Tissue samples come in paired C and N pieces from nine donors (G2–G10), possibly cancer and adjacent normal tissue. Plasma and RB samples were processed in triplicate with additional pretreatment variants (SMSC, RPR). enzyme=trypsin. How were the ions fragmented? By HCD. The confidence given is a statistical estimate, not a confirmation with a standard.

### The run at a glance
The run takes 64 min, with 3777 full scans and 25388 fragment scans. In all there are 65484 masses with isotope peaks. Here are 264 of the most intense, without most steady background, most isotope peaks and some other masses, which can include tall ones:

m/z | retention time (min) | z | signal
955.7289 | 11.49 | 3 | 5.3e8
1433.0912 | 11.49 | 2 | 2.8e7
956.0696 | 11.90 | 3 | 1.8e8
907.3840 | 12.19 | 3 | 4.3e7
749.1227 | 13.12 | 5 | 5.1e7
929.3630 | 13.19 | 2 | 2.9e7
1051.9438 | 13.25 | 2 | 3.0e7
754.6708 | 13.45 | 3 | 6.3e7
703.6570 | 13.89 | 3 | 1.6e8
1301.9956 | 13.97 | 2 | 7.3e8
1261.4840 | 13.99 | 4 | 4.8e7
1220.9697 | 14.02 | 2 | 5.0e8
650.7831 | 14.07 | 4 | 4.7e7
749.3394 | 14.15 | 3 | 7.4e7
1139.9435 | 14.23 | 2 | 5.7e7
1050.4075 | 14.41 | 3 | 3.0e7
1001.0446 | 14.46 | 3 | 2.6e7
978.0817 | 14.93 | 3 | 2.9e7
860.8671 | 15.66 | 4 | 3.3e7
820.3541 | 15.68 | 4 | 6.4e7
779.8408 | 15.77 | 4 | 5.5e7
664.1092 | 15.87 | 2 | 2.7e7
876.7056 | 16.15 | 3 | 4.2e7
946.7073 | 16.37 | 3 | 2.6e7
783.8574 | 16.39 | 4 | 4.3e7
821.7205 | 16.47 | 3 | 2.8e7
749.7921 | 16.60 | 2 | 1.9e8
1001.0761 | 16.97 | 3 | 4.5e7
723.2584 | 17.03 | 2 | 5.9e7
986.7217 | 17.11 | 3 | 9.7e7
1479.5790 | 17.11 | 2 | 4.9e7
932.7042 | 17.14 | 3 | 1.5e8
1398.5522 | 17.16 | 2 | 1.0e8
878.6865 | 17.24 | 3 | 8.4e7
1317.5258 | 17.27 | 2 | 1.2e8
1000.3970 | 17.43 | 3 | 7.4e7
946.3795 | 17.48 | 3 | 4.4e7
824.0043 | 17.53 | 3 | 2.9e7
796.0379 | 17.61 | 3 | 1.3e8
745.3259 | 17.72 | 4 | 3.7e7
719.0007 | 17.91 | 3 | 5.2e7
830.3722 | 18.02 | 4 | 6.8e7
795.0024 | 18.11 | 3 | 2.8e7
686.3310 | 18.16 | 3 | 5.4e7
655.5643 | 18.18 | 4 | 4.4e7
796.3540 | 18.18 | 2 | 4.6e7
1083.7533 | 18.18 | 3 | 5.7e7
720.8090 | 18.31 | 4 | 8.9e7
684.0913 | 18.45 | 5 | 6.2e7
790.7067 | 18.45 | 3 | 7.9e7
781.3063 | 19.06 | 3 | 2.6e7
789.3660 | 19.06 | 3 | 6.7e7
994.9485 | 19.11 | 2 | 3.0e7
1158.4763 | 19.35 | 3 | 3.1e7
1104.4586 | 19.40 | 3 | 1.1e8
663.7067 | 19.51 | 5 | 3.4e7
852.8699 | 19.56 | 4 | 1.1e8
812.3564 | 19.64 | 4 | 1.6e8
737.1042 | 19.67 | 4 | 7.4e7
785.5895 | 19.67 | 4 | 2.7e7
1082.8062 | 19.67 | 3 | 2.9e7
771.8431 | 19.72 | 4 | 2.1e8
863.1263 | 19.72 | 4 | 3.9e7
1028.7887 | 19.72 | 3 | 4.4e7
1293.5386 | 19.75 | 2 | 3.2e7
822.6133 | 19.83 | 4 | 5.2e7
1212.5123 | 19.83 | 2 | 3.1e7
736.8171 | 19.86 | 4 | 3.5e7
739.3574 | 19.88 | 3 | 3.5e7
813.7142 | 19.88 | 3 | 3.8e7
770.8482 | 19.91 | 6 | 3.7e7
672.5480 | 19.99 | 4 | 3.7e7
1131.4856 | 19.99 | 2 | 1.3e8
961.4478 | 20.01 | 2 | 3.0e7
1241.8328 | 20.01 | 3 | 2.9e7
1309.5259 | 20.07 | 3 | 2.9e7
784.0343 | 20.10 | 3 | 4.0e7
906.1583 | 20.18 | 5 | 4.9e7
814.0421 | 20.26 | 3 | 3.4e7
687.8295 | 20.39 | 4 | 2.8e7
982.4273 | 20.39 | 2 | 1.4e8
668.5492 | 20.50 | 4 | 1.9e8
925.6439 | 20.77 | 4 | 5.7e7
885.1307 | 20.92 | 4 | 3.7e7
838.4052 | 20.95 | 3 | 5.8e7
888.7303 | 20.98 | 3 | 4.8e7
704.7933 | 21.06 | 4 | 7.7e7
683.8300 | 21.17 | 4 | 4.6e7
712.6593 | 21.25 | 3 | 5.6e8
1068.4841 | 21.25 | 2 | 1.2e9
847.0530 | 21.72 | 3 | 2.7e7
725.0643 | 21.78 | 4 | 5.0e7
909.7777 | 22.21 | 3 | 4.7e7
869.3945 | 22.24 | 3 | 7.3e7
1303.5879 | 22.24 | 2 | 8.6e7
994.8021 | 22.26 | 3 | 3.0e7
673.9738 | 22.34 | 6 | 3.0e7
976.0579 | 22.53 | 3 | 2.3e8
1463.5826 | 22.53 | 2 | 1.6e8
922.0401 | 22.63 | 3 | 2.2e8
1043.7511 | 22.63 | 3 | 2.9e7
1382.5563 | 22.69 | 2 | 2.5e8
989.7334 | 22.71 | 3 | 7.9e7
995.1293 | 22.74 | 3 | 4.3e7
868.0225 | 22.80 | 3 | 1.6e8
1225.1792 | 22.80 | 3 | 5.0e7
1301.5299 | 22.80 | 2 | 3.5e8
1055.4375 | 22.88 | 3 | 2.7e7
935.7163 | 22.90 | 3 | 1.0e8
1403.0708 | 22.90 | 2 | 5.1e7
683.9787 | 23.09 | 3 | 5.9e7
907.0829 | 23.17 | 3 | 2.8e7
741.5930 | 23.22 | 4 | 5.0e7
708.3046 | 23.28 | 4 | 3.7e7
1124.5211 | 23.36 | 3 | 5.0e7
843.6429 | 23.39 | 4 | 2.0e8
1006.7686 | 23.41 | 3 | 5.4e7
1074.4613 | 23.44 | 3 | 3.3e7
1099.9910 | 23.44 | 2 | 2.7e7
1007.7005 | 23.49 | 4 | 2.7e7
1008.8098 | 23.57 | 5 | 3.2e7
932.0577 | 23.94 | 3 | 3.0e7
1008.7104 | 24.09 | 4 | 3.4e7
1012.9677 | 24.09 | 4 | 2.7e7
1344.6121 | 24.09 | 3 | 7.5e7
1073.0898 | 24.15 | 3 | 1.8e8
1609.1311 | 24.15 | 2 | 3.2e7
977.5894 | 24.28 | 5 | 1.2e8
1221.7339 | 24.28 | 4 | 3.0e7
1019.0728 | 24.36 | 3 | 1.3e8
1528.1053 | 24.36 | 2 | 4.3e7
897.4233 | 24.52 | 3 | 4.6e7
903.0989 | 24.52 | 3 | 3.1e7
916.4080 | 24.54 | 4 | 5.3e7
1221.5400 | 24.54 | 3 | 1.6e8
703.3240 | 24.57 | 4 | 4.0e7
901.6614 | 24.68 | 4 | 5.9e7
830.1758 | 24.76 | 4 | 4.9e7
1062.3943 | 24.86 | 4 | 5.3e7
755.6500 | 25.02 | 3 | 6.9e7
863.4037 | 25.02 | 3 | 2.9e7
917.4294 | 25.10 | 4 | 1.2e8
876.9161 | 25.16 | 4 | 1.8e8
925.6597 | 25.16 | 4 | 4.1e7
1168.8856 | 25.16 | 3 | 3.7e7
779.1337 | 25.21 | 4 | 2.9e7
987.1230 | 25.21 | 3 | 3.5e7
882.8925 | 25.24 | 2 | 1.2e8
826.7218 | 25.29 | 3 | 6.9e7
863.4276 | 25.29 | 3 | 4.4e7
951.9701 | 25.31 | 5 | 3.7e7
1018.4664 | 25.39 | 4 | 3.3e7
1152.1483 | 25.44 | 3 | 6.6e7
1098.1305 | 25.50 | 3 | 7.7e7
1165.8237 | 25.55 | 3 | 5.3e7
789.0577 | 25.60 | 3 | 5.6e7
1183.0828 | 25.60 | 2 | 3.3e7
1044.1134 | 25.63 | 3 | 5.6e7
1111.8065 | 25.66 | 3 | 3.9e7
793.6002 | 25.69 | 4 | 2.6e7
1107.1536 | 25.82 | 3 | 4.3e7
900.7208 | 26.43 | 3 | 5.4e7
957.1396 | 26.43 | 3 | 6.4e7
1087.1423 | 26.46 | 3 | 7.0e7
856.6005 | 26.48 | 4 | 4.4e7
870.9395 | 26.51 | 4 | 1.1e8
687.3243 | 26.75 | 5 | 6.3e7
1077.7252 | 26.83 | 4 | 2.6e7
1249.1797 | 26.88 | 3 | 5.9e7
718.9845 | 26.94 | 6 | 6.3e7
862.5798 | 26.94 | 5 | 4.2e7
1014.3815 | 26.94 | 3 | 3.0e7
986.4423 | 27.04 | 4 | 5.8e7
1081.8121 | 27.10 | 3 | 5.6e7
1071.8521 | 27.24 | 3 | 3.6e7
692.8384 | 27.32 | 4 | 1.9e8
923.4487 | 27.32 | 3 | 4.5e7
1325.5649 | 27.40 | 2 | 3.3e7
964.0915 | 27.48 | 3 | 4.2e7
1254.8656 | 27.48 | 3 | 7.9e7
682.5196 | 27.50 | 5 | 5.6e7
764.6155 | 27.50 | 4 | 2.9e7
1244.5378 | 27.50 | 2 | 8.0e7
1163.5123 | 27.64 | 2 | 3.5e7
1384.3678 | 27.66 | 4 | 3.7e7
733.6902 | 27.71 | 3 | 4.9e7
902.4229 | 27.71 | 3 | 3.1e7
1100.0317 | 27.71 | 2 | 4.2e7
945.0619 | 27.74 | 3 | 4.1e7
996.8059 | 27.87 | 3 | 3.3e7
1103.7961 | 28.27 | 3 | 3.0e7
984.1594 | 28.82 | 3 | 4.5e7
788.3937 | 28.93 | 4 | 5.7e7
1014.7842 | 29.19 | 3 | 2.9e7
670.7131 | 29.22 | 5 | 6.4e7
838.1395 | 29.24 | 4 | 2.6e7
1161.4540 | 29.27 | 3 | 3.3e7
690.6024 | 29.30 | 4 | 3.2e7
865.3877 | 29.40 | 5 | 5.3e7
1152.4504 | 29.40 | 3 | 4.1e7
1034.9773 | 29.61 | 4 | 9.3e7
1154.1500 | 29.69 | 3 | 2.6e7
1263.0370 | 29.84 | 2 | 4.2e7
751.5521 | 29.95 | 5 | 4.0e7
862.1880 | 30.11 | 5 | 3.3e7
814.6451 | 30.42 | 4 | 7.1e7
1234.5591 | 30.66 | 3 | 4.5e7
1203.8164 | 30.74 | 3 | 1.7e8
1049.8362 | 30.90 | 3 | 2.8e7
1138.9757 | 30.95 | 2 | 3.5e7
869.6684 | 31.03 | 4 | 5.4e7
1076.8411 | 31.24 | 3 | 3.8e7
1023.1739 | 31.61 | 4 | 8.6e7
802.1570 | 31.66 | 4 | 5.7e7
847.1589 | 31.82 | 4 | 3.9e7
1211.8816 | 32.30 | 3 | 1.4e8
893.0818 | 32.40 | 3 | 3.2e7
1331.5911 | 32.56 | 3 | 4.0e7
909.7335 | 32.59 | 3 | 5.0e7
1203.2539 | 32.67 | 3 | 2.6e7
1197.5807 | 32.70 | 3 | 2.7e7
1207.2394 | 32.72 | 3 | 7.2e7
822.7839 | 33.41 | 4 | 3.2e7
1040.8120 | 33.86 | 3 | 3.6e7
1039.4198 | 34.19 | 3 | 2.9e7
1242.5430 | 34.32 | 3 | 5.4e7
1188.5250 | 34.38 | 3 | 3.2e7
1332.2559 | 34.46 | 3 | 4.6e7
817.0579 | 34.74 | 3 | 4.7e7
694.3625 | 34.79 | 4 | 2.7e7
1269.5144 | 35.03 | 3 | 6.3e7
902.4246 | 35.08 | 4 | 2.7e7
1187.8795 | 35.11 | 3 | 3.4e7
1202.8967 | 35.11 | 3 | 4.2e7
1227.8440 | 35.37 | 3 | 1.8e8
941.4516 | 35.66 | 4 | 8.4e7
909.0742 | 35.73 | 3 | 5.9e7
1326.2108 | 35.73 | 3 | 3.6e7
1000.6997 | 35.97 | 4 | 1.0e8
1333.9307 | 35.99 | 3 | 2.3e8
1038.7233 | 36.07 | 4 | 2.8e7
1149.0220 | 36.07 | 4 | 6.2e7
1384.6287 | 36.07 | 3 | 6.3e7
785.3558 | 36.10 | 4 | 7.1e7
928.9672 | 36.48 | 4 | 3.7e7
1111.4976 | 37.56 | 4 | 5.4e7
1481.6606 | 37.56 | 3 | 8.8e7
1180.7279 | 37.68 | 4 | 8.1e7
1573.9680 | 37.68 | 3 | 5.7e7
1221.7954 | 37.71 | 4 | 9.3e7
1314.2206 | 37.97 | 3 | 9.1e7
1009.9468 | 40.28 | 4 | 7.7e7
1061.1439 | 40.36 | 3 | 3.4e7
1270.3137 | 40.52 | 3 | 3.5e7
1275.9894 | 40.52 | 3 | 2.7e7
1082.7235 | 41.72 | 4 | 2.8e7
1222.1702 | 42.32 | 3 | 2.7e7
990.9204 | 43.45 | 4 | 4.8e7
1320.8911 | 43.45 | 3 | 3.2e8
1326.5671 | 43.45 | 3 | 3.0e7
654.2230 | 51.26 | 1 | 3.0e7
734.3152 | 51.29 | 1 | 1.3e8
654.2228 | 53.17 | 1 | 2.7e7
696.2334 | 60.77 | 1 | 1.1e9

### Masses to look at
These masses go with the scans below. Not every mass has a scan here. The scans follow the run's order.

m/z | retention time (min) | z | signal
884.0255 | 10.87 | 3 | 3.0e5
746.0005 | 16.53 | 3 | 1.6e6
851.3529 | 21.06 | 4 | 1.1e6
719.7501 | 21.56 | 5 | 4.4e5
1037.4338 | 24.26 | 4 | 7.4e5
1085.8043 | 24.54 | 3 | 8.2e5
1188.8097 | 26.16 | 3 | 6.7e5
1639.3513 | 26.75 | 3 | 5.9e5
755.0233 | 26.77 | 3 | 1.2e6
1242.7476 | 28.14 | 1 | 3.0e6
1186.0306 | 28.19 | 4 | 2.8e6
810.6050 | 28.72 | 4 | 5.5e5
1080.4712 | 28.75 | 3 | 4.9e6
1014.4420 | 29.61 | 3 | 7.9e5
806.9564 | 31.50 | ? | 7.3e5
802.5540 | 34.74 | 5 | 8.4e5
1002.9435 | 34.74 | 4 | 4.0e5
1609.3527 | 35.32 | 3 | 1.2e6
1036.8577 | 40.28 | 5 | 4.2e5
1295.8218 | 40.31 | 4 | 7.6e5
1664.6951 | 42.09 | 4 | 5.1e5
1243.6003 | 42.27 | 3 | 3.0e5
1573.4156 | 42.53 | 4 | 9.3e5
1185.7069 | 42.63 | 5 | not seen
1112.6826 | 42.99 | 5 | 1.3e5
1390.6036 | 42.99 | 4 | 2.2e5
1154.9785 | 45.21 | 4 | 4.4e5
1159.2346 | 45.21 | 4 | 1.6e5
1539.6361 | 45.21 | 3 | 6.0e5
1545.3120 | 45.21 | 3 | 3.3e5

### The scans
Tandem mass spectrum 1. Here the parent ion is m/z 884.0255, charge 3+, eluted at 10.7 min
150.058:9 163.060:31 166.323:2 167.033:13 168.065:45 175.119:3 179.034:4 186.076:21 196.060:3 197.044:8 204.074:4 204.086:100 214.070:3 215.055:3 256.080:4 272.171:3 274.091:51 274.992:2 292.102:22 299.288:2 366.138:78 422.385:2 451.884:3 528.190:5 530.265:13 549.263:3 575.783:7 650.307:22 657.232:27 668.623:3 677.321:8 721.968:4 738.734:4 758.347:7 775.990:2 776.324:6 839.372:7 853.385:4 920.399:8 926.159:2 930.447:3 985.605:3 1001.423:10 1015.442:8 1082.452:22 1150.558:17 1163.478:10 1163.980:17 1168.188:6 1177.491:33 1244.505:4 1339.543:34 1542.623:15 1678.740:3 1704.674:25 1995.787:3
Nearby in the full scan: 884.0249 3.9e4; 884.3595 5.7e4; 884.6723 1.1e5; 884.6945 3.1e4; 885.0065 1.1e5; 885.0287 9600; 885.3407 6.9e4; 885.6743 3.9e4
Rank 1: NGSGLTPR with an N-glycan of about 1849 Da, composition not settled - 0.90
What each peak is: {"y1 +R": 175.119, "y2 +P": 272.171, "b6": 530.265, "HexNAc-2H2O": 168.065, "HexNAc-H2O": 186.076, "HexNAc": 204.086, "HexHexNAc": 366.138, "Y2+Fuc(3+)": 451.884, "Hex2HexNAc": 528.190, "Y1+Fuc(2+)": 575.783, "Y2+Fuc(2+)": 677.321, "Y1+Fuc": 1150.558}

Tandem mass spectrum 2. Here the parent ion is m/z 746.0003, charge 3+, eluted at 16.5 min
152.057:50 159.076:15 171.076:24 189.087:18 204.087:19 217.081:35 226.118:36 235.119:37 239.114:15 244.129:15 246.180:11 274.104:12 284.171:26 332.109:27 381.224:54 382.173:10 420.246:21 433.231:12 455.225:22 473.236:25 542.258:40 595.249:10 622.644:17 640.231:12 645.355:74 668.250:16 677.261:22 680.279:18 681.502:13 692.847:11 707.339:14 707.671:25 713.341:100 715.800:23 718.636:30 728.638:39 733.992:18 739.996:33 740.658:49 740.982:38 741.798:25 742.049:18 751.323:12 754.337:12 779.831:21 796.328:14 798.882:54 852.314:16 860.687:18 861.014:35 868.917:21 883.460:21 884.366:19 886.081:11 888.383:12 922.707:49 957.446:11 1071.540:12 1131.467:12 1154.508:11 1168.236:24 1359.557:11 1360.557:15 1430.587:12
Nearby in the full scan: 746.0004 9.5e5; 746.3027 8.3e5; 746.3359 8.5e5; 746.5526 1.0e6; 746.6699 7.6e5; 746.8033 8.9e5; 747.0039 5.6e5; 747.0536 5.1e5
Rank 1: TGDKAS[Phospho]PDQNASTHTPQSSVK - 0.99
What each peak is: {"y2 +VK": 246.180, "y4 +SS": 420.246, "y6 +PQ": 645.355, "y8 +HT": 883.460, "y10 +ST": 1071.540, "y13(2+) +QNA": 692.847, "y15(2+) +PD": 798.882, "b2 +TG": 159.076, "b3 +D": 274.104, "b5 +KA": 473.236, "b6 +S[Phospho]": 640.231, "b8 +PD": 852.314, "b13(2+)": 677.261, "b15(2+) +HT": 796.328, "y8-H2O(2+)": 433.231, "y17-H3PO4(2+)": 868.917, "b5-H2O": 455.225, "b6-H3PO4": 542.258, "b8-H3PO4": 754.337, "b12-H3PO4": 1154.508, "parent-H3PO4(3+)": 713.341, "parent-H2O(3+)": 739.996}

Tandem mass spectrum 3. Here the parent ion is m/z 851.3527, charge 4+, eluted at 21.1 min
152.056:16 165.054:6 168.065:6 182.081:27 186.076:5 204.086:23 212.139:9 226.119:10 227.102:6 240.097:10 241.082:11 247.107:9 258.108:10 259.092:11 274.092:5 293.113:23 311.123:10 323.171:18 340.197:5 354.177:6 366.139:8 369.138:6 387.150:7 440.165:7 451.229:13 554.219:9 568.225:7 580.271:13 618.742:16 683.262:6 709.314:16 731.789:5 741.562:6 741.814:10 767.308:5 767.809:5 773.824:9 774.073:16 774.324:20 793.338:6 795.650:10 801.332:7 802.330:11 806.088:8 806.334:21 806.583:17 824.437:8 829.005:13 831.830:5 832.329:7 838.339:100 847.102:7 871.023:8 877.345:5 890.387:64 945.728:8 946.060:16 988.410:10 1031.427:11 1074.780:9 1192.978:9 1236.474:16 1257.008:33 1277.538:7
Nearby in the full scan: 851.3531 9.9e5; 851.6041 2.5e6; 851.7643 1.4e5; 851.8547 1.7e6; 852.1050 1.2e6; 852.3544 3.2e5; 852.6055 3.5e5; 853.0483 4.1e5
Rank 1: ASEEHEGHTEEPEAEEQAHEQQPPQQEEY - 0.99
What each peak is: {"y1 +Y": 182.081, "y2 +E": 311.123, "y3 +E": 440.165, "y4 +Q": 568.225, "y6 +PQ": 793.338, "y7 +P": 890.387, "b5": 554.219, "b6 +E": 683.262, "b8 +GH": 877.345, "b11 +TEE": 1236.474, "b11(2+)": 618.742, "b13(2+) +PE": 731.789, "b14(2+) +A": 767.308, "b15(2+) +E": 831.830, "b21(2+)": 1192.978, "b21(3+)": 795.650, "b22(2+) +Q": 1257.008, "b22(3+)": 838.339, "b25(3+) +PPQ": 945.728, "b26(3+) +Q": 988.410, "b27(3+) +E": 1031.427, "y2-H2O": 293.113, "parent-NH3(4+)": 847.102, "internal QP": 226.119, "internal EP": 227.102, "internal EQ-H2O": 240.097, "internal EE-H2O": 241.082, "internal EQ": 258.108, "internal EE": 259.092, "internal QPP": 323.171, "internal QQP": 354.177, "internal EEQ-H2O": 369.138, "internal EEQ": 387.150, "internal QQPP": 451.229, "internal PPQQE": 580.271, "internal PPQQEE": 709.314, "b14(2+) isotope": 767.809, "b15(2+) isotope": 832.329, "b25(3+) isotope": 946.060}

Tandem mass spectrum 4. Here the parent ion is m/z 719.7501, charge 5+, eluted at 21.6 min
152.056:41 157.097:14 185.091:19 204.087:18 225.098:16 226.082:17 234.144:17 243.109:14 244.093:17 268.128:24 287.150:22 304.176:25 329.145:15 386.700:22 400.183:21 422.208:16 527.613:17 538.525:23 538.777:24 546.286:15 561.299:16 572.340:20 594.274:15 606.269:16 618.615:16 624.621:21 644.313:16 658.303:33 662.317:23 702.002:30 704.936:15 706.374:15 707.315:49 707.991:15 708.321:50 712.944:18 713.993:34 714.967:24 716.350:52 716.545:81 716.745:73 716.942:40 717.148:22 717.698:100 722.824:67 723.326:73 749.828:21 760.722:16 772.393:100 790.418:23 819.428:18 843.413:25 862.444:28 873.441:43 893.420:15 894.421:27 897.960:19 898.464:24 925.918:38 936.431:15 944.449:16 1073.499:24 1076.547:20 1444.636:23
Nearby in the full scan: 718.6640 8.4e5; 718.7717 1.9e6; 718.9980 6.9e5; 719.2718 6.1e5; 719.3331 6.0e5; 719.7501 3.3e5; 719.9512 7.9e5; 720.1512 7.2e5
Rank 1: FRPENQATENQEPSTAASGPASAATM[Oxidation]KPHPTVQK - 0.90
What each peak is: {"y5": 572.340, "y13(2+)": 706.374, "y15(2+) +PA": 790.418, "y16(3+) +G": 546.286, "y17(2+) +S": 862.444, "y18(2+) +A": 897.960, "y22(3+)": 717.698, "y23(3+) +E": 760.722, "b2 +FR": 304.176, "b5 +PEN": 644.313, "b7 +QA": 843.413, "b7(2+)": 422.208, "b8 +T": 944.449, "b9 +E": 1073.499, "b10(2+) +N": 594.274, "b11(2+) +Q": 658.303, "b12 +E": 1444.636, "b12(2+)": 722.824, "b17(2+)": 936.431, "b2-NH3": 287.150, "parent-NH3(5+)": 716.350, "parent-NH3(5+) isotope": 716.545, "parent-NH3(5+) 2nd isotope": 716.745, "parent-NH3(5+) 3rd isotope": 716.942, "b12(2+) isotope": 723.326, "y18(2+) isotope": 898.464}

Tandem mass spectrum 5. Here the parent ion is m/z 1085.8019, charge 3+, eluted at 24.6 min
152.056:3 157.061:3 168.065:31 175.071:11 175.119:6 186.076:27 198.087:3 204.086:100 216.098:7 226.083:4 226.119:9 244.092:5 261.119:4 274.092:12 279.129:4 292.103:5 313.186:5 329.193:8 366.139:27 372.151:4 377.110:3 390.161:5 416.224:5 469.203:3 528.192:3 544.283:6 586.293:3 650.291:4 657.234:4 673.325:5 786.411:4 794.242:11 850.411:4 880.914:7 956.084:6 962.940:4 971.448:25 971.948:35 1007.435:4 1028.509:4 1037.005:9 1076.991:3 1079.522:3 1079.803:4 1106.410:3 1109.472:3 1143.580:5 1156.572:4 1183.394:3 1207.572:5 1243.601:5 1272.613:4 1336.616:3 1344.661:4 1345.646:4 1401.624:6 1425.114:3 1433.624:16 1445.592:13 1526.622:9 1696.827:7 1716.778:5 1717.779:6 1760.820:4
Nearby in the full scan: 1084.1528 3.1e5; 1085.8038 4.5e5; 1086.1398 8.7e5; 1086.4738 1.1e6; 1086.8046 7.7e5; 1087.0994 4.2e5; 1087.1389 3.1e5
Rank 1: SSSQPSSC[Carbamidomethyl]C[Carbamidomethyl]SDPSKPGGNVEGATQSLAEQM[Oxidation]R - 0.90
What each peak is: {"y1 +R": 175.119, "y5": 650.291, "y7 +SL": 850.411, "y9 +TQ": 1079.522, "y11 +GA": 1207.572, "y12 +E": 1336.616, "y17": 1760.820, "y17(2+)": 880.914, "y20(2+) +PSK": 1037.005, "y27(2+)": 1433.624, "b2 +SS": 175.071, "b4 +SQ": 390.161, "b11": 1183.394, "y5-CH4SO": 586.293, "y7-CH4SO": 786.411, "y11-CH4SO": 1143.580, "y12-CH4SO": 1272.613, "y17-CH4SO": 1696.827, "y27-CH4SO(2+)": 1401.624, "y27-NH3(2+)": 1425.114, "b2-H2O": 157.061, "b3-H2O": 244.092, "b4-H2O": 372.151, "b5-H2O": 469.203, "parent-H2O(3+)": 1079.803}

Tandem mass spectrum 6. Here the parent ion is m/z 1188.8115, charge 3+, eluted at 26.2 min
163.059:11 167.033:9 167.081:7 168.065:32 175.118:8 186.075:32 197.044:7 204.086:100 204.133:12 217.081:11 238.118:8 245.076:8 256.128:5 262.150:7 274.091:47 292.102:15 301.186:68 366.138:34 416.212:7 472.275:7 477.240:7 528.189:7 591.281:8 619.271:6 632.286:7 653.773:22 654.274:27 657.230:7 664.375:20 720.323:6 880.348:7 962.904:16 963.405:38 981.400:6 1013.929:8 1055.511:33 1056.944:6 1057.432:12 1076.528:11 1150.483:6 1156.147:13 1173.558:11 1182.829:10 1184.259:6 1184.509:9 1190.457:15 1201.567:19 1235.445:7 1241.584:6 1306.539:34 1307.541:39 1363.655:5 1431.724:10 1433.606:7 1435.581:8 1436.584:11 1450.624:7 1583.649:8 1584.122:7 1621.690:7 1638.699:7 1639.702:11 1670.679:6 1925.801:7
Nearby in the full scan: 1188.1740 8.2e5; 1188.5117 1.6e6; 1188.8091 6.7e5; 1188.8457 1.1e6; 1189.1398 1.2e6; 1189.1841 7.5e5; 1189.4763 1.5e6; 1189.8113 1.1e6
Rank 1: LKDLGHPVEEEDELES[Phospho]GDQEDEDDESEDPGK - 0.45
What each peak is: {"y2 +GK": 204.133, "y3 +P": 301.186, "y4 +D": 416.212, "y6 +SE": 632.286, "y11": 1235.445, "b6": 664.375, "parent-H3PO4(3+)": 1156.147}

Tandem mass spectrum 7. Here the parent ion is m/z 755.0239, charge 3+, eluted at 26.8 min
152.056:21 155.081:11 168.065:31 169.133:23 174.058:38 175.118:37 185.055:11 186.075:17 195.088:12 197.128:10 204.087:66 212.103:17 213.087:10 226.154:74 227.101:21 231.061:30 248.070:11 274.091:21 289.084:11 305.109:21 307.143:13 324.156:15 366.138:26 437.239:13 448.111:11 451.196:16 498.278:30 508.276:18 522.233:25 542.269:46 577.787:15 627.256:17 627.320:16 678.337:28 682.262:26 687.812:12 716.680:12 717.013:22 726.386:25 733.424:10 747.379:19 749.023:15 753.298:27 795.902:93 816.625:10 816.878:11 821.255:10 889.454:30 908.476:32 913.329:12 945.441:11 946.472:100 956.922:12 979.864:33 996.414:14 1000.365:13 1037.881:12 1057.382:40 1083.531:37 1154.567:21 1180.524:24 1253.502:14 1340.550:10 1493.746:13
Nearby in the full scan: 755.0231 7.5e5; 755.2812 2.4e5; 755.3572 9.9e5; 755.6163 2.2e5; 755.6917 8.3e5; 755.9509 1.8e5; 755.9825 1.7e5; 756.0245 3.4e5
Rank 1: DDGC[Carbamidomethyl]PKPPEIAHGYVEHSVR - 0.99
What each peak is: {"y1 +R": 175.118, "y4 +HSV": 498.278, "y5 +E": 627.320, "y6 +V": 726.386, "y7 +Y": 889.454, "y8 +G": 946.472, "y9 +H": 1083.531, "y9(2+)": 542.269, "y10 +A": 1154.567, "y10(2+)": 577.787, "y13 +PEI": 1493.746, "y13(2+)": 747.379, "y14(2+) +P": 795.902, "y16(2+) +PK": 908.476, "y18(3+) +GC[Carbamidomethyl]": 678.337, "y19(3+) +D": 716.680, "b2 +DD": 231.061, "b4 +GC[Carbamidomethyl]": 448.111, "b9": 996.414, "b11 +IA": 1180.524, "b13(2+) +HG": 687.812, "parent-H2O(3+)": 749.023, "internal HG": 195.088, "internal PK": 226.154, "internal PE": 227.101, "internal PPE": 324.156, "internal PPEI": 437.239, "internal PPEIA": 508.276, "y19(3+) isotope": 717.013}

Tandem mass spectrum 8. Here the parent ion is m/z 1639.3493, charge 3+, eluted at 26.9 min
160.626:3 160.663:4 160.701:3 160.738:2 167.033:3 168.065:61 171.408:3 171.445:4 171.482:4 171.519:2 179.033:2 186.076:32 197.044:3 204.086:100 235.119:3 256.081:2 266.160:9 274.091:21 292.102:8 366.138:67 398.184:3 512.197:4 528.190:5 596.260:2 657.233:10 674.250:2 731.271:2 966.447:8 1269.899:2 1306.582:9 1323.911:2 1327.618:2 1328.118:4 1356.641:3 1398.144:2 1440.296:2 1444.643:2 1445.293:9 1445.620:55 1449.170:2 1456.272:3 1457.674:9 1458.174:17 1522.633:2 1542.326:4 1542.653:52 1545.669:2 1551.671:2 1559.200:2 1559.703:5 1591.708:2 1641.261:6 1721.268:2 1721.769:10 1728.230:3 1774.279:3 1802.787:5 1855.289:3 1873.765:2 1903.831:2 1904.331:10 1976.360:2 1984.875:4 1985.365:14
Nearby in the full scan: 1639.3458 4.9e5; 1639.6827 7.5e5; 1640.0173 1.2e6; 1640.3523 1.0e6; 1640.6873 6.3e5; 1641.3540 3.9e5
Rank 1: none found

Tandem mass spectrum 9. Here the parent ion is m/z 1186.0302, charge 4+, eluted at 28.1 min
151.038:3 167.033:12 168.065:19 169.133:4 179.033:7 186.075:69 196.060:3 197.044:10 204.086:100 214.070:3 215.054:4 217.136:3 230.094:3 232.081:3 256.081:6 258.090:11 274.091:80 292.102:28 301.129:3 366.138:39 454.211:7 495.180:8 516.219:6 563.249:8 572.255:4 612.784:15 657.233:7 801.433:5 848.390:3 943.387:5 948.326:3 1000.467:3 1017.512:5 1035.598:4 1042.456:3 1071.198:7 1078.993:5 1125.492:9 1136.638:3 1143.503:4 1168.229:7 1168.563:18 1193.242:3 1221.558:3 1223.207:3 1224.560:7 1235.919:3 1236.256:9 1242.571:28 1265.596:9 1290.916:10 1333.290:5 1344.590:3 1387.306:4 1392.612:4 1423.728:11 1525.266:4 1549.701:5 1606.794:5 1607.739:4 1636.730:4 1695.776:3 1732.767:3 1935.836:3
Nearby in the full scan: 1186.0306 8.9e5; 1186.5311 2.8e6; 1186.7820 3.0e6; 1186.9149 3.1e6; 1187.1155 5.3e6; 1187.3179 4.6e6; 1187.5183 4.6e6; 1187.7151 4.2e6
Rank 1: unassigned

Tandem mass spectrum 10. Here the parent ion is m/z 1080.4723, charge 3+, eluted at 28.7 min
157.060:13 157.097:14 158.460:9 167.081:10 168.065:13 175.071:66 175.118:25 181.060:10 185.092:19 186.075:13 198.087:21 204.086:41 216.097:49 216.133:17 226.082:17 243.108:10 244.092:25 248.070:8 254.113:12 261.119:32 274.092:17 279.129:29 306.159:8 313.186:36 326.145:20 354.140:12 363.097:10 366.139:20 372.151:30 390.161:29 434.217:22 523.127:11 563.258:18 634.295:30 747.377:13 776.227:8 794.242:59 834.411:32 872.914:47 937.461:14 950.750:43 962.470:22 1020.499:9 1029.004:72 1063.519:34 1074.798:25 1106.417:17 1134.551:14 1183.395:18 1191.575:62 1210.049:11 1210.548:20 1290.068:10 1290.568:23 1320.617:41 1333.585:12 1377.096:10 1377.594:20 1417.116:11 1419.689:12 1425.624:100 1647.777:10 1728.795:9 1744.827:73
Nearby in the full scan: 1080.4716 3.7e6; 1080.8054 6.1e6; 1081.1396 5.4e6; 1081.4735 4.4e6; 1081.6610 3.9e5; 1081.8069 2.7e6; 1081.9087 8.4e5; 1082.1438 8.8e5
Against scan 5, the neutral mass is about 15.99 Da lighter. Shared peaks include that scan's b2, b4, b11 and y1. Shifted by that mass: scan 5's y5 to 634.295, y7 to 834.411, y9 to 1063.519, y11 to 1191.575, y12 to 1320.617.
Rank 1: SSSQPSSC[Carbamidomethyl]C[Carbamidomethyl]SDPSKPGGNVEGATQSLAEQMR - 0.99
What each peak is: {"y1 +R": 175.118, "y2 +M": 306.159, "y3 +Q": 434.217, "y4 +E": 563.258, "y5 +A": 634.295, "y6 +L": 747.377, "y7 +S": 834.411, "y8 +Q": 962.470, "y9 +T": 1063.519, "y10 +A": 1134.551, "y11 +G": 1191.575, "y12 +E": 1320.617, "y13 +V": 1419.689, "y16 +GGN": 1647.777, "y17 +P": 1744.827, "y17(2+)": 872.914, "y20(2+) +PSK": 1029.004, "y23(2+) +C[Carbamidomethyl]SD": 1210.049, "y24(2+) +C[Carbamidomethyl]": 1290.068, "y25(2+) +S": 1333.585, "y26(2+) +S": 1377.096, "y27(2+) +P": 1425.624, "b2 +SS": 175.071, "b4 +SQ": 390.161, "b11": 1183.395, "y20-NH3(2+)": 1020.499, "y27-NH3(2+)": 1417.116, "b2-H2O": 157.060, "b3-H2O": 244.092, "b4-H2O": 372.151, "parent-NH3(3+)": 1074.798, "internal PS-CO": 157.097, "internal PS-H2O": 167.081, "internal PS": 185.092, "internal SQ-H2O": 198.087, "internal SQ": 216.097, "internal SK": 216.133, "internal SC[Carbamidomethyl]": 248.070, "internal PSK": 313.186, "internal PGGN": 326.145, "internal C[Carbamidomethyl]SD": 363.097, "internal C[Carbamidomethyl]C[Carbamidomethyl]SD": 523.127, "y23(2+) isotope": 1210.548, "y24(2+) isotope": 1290.568, "y26(2+) isotope": 1377.594}

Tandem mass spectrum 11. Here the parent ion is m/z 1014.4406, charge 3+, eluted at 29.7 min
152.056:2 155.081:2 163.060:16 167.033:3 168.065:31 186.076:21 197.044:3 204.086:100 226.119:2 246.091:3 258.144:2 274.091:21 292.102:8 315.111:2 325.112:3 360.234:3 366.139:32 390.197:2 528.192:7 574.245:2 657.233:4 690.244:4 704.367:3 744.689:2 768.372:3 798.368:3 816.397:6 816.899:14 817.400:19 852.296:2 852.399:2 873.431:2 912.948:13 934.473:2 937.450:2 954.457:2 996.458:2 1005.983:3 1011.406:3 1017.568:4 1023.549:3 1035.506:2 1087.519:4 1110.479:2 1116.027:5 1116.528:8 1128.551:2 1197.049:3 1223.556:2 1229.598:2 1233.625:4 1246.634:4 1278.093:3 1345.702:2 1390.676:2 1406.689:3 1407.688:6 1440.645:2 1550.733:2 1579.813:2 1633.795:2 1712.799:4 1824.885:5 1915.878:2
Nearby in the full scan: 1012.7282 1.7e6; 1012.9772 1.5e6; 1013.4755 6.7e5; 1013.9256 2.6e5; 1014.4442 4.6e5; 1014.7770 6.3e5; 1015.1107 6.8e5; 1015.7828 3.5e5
Rank 1: NMSFVNDLTVTQDGRK plus an N-glycan near 1216 Da; its composition is open - 0.90
What each peak is: {"y3 +GRK": 360.234, "y6 +TQD": 704.367, "y9 +LTV": 1017.568, "y11 +ND": 1246.634, "y12 +V": 1345.702, "y14 +SF": 1579.813, "b2 +NM": 246.091, "y11-NH3": 1229.598, "b3-H2O": 315.111, "HexNAc-2H2O": 168.065, "HexNAc-H2O": 186.076, "HexNAc": 204.086, "HexHexNAc": 366.139, "Hex2HexNAc": 528.192, "Y3(3+)": 798.368, "Y4(3+)": 852.399, "Y0(2+)": 912.948, "Y2(2+)": 1116.027, "Y3(2+)": 1197.049, "Y4(2+)": 1278.093, "Y0": 1824.885, "Y2(2+) isotope": 1116.528}

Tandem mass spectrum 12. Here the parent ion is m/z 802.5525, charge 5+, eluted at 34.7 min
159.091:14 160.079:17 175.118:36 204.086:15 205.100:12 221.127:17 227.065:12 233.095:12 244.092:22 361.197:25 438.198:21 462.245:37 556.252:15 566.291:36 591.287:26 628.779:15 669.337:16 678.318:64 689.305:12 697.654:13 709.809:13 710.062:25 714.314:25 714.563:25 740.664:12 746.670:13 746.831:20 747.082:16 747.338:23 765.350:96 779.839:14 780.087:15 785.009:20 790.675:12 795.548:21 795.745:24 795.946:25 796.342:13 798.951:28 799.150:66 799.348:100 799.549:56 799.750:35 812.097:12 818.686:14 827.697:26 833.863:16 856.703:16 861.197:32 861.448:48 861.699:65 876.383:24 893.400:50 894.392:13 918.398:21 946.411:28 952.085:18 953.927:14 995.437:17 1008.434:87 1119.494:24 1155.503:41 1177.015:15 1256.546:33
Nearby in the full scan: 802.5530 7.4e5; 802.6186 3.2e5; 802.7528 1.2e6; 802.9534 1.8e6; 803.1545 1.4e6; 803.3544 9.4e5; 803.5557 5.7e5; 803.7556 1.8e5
Rank 1: MTVSHLWFDN[Deamidated]HIHTADTTEDQSGQTFDQSSETWR - 0.85
What each peak is: {"y1 +R": 175.118, "y2 +W": 361.197, "y3 +T": 462.245, "y4 +E": 591.287, "y5 +S": 678.318, "y6 +S": 765.350, "y8 +DQ": 1008.434, "y9 +F": 1155.503, "y10 +T": 1256.546, "y10(2+)": 628.779, "b2 +MT": 233.095, "b5 +VSH": 556.252, "b6 +L": 669.337, "b16(2+)": 953.927, "b19(2+) +TTE": 1119.494, "b19(3+)": 746.670, "b20(2+) +D": 1177.015, "b20(3+)": 785.009, "b21(3+) +Q": 827.697, "b22(3+) +S": 856.703, "b24(3+) +GQ": 918.398, "b25(3+) +T": 952.085, "y6-H2O": 747.338, "y7-NH3": 876.383, "y7-H2O(2+)": 438.198, "a2": 205.100, "parent-H2O(5+)": 798.951, "parent-NH3(5+)": 799.150, "internal DQ": 244.092, "imm(W)": 159.091, "parent-NH3(5+) isotope": 799.348, "parent-NH3(5+) 2nd isotope": 799.549, "parent-NH3(5+) 3rd isotope": 799.750}

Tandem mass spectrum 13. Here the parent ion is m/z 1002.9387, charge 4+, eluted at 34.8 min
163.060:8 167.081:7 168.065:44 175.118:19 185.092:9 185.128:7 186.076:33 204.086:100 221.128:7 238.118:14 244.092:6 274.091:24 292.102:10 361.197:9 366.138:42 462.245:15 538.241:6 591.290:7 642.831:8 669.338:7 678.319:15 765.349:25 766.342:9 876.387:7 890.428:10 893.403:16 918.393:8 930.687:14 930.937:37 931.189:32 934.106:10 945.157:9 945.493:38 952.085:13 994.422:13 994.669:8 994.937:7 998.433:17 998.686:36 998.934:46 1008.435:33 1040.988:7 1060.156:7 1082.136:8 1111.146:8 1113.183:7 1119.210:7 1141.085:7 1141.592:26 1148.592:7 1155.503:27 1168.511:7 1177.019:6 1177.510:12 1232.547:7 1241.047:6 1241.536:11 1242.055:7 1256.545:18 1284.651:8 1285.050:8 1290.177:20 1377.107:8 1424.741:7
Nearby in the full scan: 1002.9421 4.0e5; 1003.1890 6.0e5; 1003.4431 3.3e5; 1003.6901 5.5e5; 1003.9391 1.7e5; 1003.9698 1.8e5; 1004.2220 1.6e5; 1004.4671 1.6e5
Same neutral mass as scan 12, in a different charge state and at about the same time. Shared peaks include that scan's y2, y3, y4, y5, y6, y8, y9 and y10.
Rank 1: MTVSHLWFDN[Deamidated]HIHTADTTEDQSGQTFDQSSETWR - 0.80
What each peak is: {"y1 +R": 175.118, "y2 +W": 361.197, "y3 +T": 462.245, "y4 +E": 591.290, "y5 +S": 678.319, "y6 +S": 765.349, "y7 +Q": 893.403, "y8 +D": 1008.435, "y9 +F": 1155.503, "y10 +T": 1256.545, "b6": 669.338, "b10": 1232.547, "b20(2+)": 1177.019, "b21(2+) +Q": 1241.047, "b24(2+) +SGQ": 1377.107, "b24(3+)": 918.393, "b25(3+) +T": 952.085, "b28(3+) +FDQ": 1082.136, "b29(3+) +S": 1111.146, "y7-NH3": 876.387, "b5-H2O": 538.241, "b20-NH3(2+)": 1168.511, "parent-H2O(4+)": 998.433, "parent-NH3(4+)": 998.686, "parent-NH3(4+) isotope": 998.934}

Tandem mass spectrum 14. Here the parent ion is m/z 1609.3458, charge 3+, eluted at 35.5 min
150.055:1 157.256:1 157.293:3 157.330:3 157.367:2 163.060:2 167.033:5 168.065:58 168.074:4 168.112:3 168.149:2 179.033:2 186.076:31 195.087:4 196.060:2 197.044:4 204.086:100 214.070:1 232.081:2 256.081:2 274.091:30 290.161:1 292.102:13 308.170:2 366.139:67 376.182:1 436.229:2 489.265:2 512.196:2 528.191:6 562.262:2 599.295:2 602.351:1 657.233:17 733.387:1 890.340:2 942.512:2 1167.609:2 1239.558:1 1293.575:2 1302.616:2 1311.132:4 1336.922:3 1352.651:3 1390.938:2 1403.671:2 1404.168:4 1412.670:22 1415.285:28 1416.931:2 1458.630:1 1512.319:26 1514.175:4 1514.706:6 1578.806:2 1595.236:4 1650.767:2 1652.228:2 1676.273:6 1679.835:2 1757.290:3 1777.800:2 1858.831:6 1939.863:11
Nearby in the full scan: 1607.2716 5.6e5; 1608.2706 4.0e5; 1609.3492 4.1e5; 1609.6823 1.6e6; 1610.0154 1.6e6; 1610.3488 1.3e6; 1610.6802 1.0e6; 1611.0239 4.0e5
Rank 1: HGIQYFNNNTQHSSLFMLNEVK carrying about 2205 Da of N-glycan of unsettled composition - 0.90
What each peak is: {"y4": 489.265, "y5 +L": 602.351, "y6 +M": 733.387, "y10": 1167.609, "b2 +HG": 195.087, "b3 +I": 308.170, "b4 +Q": 436.229, "b5 +Y": 599.295, "b3-H2O": 290.161, "HexNAc-2H2O": 168.065, "HexNAc-H2O": 186.076, "HexNAc": 204.086, "NeuAc-H2O": 274.091, "NeuAc": 292.102, "HexHexNAc": 366.139, "Hex2HexNAc": 528.191, "HexHexNAcNeuAc": 657.233, "Y0(2+)": 1311.132, "Y1(2+)": 1412.670, "Y3(2+)": 1595.236, "Y4(2+)": 1676.273, "Y5(2+)": 1757.290}

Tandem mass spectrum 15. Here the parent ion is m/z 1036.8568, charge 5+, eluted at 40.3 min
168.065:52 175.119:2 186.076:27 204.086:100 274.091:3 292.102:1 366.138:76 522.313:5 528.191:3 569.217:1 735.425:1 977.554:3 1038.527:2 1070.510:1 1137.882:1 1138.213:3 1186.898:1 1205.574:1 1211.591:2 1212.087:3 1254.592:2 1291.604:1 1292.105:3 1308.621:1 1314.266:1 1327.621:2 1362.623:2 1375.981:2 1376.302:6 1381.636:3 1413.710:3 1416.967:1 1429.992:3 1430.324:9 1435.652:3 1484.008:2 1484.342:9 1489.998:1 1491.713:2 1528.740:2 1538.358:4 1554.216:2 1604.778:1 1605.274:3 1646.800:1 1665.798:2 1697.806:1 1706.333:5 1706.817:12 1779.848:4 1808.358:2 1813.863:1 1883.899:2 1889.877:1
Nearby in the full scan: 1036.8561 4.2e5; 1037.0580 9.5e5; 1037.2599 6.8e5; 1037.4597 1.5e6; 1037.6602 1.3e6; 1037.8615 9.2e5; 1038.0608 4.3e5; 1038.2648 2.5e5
Rank 1: INGTQIC[Carbamidomethyl]PNDLVAFHDFSSDLENVPHLR plus an N-glycan near 1972 Da; its composition is open - 0.90
What each peak is: {"y1 +R": 175.119, "y4 +PHL": 522.313, "y6 +NV": 735.425, "y8 +LE": 977.554, "y12": 1413.710, "y13 +D": 1528.740, "y14 +H": 1665.798, "y16 +AF": 1883.899, "y21(2+)": 1211.591, "y22(2+) +C[Carbamidomethyl]": 1291.604, "b12-NH3": 1308.621, "HexNAc-2H2O": 168.065, "HexNAc-H2O": 186.076, "HexNAc": 204.086, "HexHexNAc": 366.138, "Hex2HexNAc": 528.191, "Y1(3+)": 1137.882, "Y2(3+)": 1205.574, "Y0(2+)": 1604.778, "Y1(3+) isotope": 1138.213, "y21(2+) isotope": 1212.087, "y22(2+) isotope": 1292.105, "Y0(2+) isotope": 1605.274}

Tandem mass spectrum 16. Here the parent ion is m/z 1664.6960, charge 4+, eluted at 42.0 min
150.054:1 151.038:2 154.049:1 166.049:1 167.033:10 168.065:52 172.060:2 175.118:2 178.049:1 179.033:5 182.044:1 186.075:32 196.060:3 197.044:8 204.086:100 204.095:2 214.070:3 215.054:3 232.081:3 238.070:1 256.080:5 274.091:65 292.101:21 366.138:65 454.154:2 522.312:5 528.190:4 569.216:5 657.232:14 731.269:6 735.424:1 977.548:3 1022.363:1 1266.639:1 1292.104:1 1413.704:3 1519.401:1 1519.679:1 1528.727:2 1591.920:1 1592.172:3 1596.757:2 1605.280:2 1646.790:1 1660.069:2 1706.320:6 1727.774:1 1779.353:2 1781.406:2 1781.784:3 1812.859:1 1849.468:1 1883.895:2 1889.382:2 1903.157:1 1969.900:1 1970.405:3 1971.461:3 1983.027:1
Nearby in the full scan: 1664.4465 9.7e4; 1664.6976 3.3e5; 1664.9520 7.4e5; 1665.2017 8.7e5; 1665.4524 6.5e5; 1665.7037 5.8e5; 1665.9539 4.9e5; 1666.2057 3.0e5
Rank 1: INGTQIC[Carbamidomethyl]PNDLVAFHDFSSDLENVPHLR, glycosylated (about 3447 Da of glycan, composition uncertain) - 0.90
What each peak is: {"y1 +R": 175.118, "y4 +PHL": 522.312, "y6 +NV": 735.424, "y8 +LE": 977.548, "y11 +SSD": 1266.639, "y12 +F": 1413.704, "y13 +D": 1528.727, "y15 +FH": 1812.859, "y16 +A": 1883.895, "HexNAc-2H2O": 168.065, "HexNAc-H2O": 186.075, "HexNAc": 204.086, "NeuAc-H2O": 274.091, "NeuAc": 292.101, "HexHexNAc": 366.138, "Hex2HexNAc": 528.190, "HexHexNAcNeuAc": 657.232, "Y1(2+)": 1706.320, "Y1+Fuc(2+)": 1779.353, "Y4(2+)": 1969.900, "Y4(2+) isotope": 1970.405}

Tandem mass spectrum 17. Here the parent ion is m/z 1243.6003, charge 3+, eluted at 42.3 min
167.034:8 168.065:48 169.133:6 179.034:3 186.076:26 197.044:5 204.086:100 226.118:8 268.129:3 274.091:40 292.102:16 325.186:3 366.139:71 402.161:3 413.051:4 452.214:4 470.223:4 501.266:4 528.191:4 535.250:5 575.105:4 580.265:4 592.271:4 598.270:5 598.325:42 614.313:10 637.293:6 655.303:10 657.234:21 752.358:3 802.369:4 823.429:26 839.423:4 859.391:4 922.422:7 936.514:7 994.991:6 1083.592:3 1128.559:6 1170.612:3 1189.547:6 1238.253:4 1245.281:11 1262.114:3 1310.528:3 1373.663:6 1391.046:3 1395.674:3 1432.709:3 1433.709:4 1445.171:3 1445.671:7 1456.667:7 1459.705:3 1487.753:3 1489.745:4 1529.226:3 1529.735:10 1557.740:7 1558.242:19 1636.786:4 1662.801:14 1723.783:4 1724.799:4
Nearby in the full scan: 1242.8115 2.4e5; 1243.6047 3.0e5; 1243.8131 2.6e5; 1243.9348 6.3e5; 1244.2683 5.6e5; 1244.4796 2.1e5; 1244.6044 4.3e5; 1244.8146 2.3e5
Rank 1: TGDAGPVGPPGPPGPPGPPGPPS[Phospho]AGFDFSFLPQPPQEK with an M+1 precursor - 0.90
What each peak is: {"y4": 501.266, "y7 +PQP": 823.429, "y8 +L": 936.514, "y10 +SF": 1170.612, "y12 +DF": 1432.709, "y14 +GF": 1636.786, "b5": 402.161, "b8 +PVG": 655.303, "b9 +P": 752.358, "b7-H2O": 580.265, "b8-H2O": 637.293, "y12 isotope": 1433.709}

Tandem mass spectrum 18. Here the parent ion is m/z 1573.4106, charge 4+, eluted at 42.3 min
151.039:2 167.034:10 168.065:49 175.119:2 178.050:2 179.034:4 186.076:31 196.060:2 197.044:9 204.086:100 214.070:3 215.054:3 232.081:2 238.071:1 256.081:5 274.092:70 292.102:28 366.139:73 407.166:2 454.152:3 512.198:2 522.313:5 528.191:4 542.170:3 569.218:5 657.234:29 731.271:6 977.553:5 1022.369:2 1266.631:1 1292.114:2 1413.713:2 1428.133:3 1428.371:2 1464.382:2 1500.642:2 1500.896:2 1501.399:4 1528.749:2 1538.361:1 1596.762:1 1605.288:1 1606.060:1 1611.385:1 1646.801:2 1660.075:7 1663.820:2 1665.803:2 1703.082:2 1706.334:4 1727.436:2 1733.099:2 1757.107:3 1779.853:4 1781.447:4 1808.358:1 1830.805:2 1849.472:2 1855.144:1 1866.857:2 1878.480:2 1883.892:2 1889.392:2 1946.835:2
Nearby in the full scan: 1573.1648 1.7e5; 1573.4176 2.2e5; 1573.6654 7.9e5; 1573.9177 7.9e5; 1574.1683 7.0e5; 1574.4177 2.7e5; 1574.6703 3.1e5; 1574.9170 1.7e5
Rank 1: no peptide assigned

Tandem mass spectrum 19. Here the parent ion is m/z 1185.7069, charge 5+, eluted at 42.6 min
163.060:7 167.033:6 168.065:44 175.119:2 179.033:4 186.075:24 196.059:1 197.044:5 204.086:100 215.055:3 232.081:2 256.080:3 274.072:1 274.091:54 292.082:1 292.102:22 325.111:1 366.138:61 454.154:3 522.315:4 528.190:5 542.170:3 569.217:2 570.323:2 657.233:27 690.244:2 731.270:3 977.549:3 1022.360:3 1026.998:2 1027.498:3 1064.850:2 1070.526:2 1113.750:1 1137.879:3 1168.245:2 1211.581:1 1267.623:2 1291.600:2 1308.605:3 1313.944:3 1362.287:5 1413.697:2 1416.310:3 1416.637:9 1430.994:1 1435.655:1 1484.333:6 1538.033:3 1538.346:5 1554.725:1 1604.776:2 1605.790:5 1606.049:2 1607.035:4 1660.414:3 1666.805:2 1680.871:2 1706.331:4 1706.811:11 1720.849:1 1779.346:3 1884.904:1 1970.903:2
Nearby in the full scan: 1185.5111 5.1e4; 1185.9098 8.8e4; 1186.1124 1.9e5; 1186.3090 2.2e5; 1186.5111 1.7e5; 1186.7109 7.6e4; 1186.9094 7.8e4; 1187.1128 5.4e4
Rank 1: IN[Glycan:HexNAc5Hex6Fuc1NeuAc2]GTQIC[Carbamidomethyl]PNDLVAFHDFSSDLENVPHLR - 0.90
What each peak is: {"y1 +R": 175.119, "y4 +PHL": 522.315, "y8": 977.549, "y12": 1413.697, "y21(2+)": 1211.581, "y22(2+) +C[Carbamidomethyl]": 1291.600, "b12-NH3": 1308.605, "HexNAc-2H2O": 168.065, "HexNAc-H2O": 186.075, "HexNAc": 204.086, "NeuAc-H2O": 274.091, "NeuAc": 292.102, "HexHexNAc": 366.138, "Hex2HexNAc": 528.190, "HexHexNAcNeuAc": 657.233, "Y1(3+)": 1137.879, "Y0(2+)": 1604.776, "Y1(2+)": 1706.331, "Y1+Fuc(2+)": 1779.346}

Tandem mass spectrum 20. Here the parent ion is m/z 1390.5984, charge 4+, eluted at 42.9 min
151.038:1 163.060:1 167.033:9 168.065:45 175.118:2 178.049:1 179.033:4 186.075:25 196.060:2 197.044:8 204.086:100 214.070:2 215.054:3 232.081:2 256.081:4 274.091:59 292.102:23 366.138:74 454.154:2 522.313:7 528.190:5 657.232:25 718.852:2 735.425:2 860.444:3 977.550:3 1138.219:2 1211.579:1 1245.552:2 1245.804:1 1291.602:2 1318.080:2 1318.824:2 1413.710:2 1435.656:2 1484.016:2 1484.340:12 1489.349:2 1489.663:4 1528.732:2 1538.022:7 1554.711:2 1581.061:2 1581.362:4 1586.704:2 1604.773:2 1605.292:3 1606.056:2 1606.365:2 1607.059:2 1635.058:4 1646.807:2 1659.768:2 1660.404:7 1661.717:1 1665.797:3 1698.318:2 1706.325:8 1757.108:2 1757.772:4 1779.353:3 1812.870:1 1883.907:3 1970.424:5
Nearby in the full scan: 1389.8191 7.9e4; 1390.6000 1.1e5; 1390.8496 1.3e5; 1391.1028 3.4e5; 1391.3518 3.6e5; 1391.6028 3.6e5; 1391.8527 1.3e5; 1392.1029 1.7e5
Rank 1: IN[Glycan:HexNAc4Hex5Fuc1NeuAc2]GTQIC[Carbamidomethyl]PNDLVAFHDFSSDLENVPHLR - 0.90
What each peak is: {"y1 +R": 175.118, "y4 +PHL": 522.313, "y6 +NV": 735.425, "y8 +LE": 977.550, "y12": 1413.710, "y13 +D": 1528.732, "y14 +H": 1665.797, "y15 +F": 1812.870, "y16 +A": 1883.907, "y21(2+)": 1211.579, "y22(2+) +C[Carbamidomethyl]": 1291.602, "HexNAc-2H2O": 168.065, "HexNAc-H2O": 186.075, "HexNAc": 204.086, "NeuAc-H2O": 274.091, "NeuAc": 292.102, "HexHexNAc": 366.138, "Hex2HexNAc": 528.190, "HexHexNAcNeuAc": 657.232, "Y0(2+)": 1604.773, "Y1(2+)": 1706.325, "Y1+Fuc(2+)": 1779.353}

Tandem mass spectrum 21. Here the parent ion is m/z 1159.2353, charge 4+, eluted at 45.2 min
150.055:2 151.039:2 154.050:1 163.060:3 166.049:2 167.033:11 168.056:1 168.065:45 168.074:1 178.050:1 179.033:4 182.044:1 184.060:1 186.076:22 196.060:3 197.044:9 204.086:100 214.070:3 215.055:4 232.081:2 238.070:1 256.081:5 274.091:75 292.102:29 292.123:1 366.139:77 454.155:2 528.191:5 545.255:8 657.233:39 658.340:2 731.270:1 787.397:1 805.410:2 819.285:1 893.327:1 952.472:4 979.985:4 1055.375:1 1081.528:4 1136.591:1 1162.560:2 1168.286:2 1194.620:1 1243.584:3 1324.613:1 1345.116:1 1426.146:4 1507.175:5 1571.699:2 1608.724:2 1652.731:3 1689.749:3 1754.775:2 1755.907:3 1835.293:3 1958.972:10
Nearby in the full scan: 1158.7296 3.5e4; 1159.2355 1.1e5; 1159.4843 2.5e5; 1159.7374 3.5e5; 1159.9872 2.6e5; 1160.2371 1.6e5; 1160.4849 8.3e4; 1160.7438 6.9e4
Rank 1: YLGNATAIFFLPDEGK plus an N-glycan near 2878 Da; its composition is open - 0.90
What each peak is: {"y5": 545.255, "y6 +L": 658.340, "y7 +F": 805.410, "y8 +F": 952.472, "y10 +AI": 1136.591, "b8-NH3": 787.397, "b10-NH3": 1081.528, "b11-NH3": 1194.620, "HexNAc-2H2O": 168.065, "HexNAc-H2O": 186.076, "HexNAc": 204.086, "NeuAc-H2O": 274.091, "NeuAc": 292.102, "HexHexNAc": 366.139, "Hex2HexNAc": 528.191, "HexHexNAcNeuAc": 657.233, "Y1(2+)": 979.985, "Y3(2+)": 1162.560, "Y4(2+)": 1243.584, "Y5(2+)": 1324.613, "Y0": 1755.907, "Y1": 1958.972}

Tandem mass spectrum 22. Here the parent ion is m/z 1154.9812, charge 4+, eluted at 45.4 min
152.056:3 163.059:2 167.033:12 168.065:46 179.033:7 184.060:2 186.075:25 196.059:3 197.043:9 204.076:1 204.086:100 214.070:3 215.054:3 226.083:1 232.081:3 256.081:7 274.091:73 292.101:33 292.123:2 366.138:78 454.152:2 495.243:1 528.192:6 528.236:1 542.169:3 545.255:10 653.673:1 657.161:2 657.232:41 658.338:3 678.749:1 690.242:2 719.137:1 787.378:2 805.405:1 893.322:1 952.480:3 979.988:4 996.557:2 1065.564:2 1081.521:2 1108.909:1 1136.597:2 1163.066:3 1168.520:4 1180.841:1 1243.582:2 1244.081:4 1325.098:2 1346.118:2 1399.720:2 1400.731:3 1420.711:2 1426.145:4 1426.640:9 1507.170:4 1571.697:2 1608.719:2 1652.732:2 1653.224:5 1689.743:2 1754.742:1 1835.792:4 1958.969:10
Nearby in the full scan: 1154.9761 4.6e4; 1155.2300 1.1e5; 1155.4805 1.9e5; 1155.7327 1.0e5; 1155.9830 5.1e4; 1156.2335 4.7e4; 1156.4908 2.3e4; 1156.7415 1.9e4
Rank 1: YLGN[Glycan:HexNAc5Hex6NeuAc3]ATAIFFLPDEGK - 0.90
What each peak is: {"y5": 545.255, "y6 +L": 658.338, "y7 +F": 805.405, "y8 +F": 952.480, "y9 +I": 1065.564, "y10 +A": 1136.597, "y5-NH3": 528.236, "b10-NH3": 1081.521, "HexNAc-2H2O": 168.065, "HexNAc-H2O": 186.075, "HexNAc": 204.086, "NeuAc-H2O": 274.091, "NeuAc": 292.101, "HexHexNAc": 366.138, "Hex2HexNAc": 528.192, "HexHexNAcNeuAc": 657.232, "Y1(2+)": 979.988, "Y4(2+)": 1243.582, "Y1": 1958.969, "Y4(2+) isotope": 1244.081}

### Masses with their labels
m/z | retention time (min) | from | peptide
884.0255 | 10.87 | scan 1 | NGSGLTPR, glycosylated (about 1849 Da of glycan, composition uncertain)
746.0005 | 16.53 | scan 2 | TGDKAS[Phospho]PDQNASTHTPQSSVK
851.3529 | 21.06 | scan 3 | ASEEHEGHTEEPEAEEQAHEQQPPQQEEY
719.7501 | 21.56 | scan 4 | FRPENQATENQEPSTAASGPASAATM[Oxidation]KPHPTVQK
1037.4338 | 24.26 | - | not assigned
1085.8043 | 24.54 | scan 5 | SSSQPSSC[Carbamidomethyl]C[Carbamidomethyl]SDPSKPGGNVEGATQSLAEQM[Oxidation]R
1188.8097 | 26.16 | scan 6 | LKDLGHPVEEEDELES[Phospho]GDQEDEDDESEDPGK (only a guess)
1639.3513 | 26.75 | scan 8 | not assigned
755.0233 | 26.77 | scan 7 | DDGC[Carbamidomethyl]PKPPEIAHGYVEHSVR
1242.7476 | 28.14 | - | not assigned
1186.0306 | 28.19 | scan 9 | not assigned
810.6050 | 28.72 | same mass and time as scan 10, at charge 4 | SSSQPSSC[Carbamidomethyl]C[Carbamidomethyl]SDPSKPGGNVEGATQSLAEQMR
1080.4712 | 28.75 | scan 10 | SSSQPSSC[Carbamidomethyl]C[Carbamidomethyl]SDPSKPGGNVEGATQSLAEQMR
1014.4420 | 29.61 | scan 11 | NMSFVNDLTVTQDGRK, glycosylated (about 1216 Da of glycan, composition uncertain)
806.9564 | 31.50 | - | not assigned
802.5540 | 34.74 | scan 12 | MTVSHLWFDN[Deamidated]HIHTADTTEDQSGQTFDQSSETWR
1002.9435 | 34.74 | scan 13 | MTVSHLWFDN[Deamidated]HIHTADTTEDQSGQTFDQSSETWR (uncertain)
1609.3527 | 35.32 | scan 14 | HGIQYFNNNTQHSSLFMLNEVK plus an N-glycan near 2205 Da; its composition is open
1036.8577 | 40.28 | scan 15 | INGTQIC[Carbamidomethyl]PNDLVAFHDFSSDLENVPHLR carrying about 1972 Da of N-glycan of unsettled composition
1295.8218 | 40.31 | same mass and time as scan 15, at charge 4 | INGTQIC[Carbamidomethyl]PNDLVAFHDFSSDLENVPHLR with an N-glycan of about 1972 Da, composition not settled
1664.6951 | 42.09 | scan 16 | INGTQIC[Carbamidomethyl]PNDLVAFHDFSSDLENVPHLR carrying about 3447 Da of N-glycan of unsettled composition
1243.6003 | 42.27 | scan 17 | TGDAGPVGPPGPPGPPGPPGPPS[Phospho]AGFDFSFLPQPPQEK with an M+1 precursor
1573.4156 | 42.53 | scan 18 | not assigned
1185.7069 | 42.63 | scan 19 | IN[Glycan:HexNAc5Hex6Fuc1NeuAc2]GTQIC[Carbamidomethyl]PNDLVAFHDFSSDLENVPHLR
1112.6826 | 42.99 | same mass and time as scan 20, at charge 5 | IN[Glycan:HexNAc4Hex5Fuc1NeuAc2]GTQIC[Carbamidomethyl]PNDLVAFHDFSSDLENVPHLR
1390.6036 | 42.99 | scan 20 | IN[Glycan:HexNAc4Hex5Fuc1NeuAc2]GTQIC[Carbamidomethyl]PNDLVAFHDFSSDLENVPHLR
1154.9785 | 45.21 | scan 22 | YLGN[Glycan:HexNAc5Hex6NeuAc3]ATAIFFLPDEGK
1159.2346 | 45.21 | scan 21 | YLGNATAIFFLPDEGK carrying about 2878 Da of N-glycan of unsettled composition
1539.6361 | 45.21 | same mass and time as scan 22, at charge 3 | YLGN[Glycan:HexNAc5Hex6NeuAc3]ATAIFFLPDEGK
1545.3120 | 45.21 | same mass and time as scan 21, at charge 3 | YLGNATAIFFLPDEGK plus an N-glycan near 2878 Da; its composition is open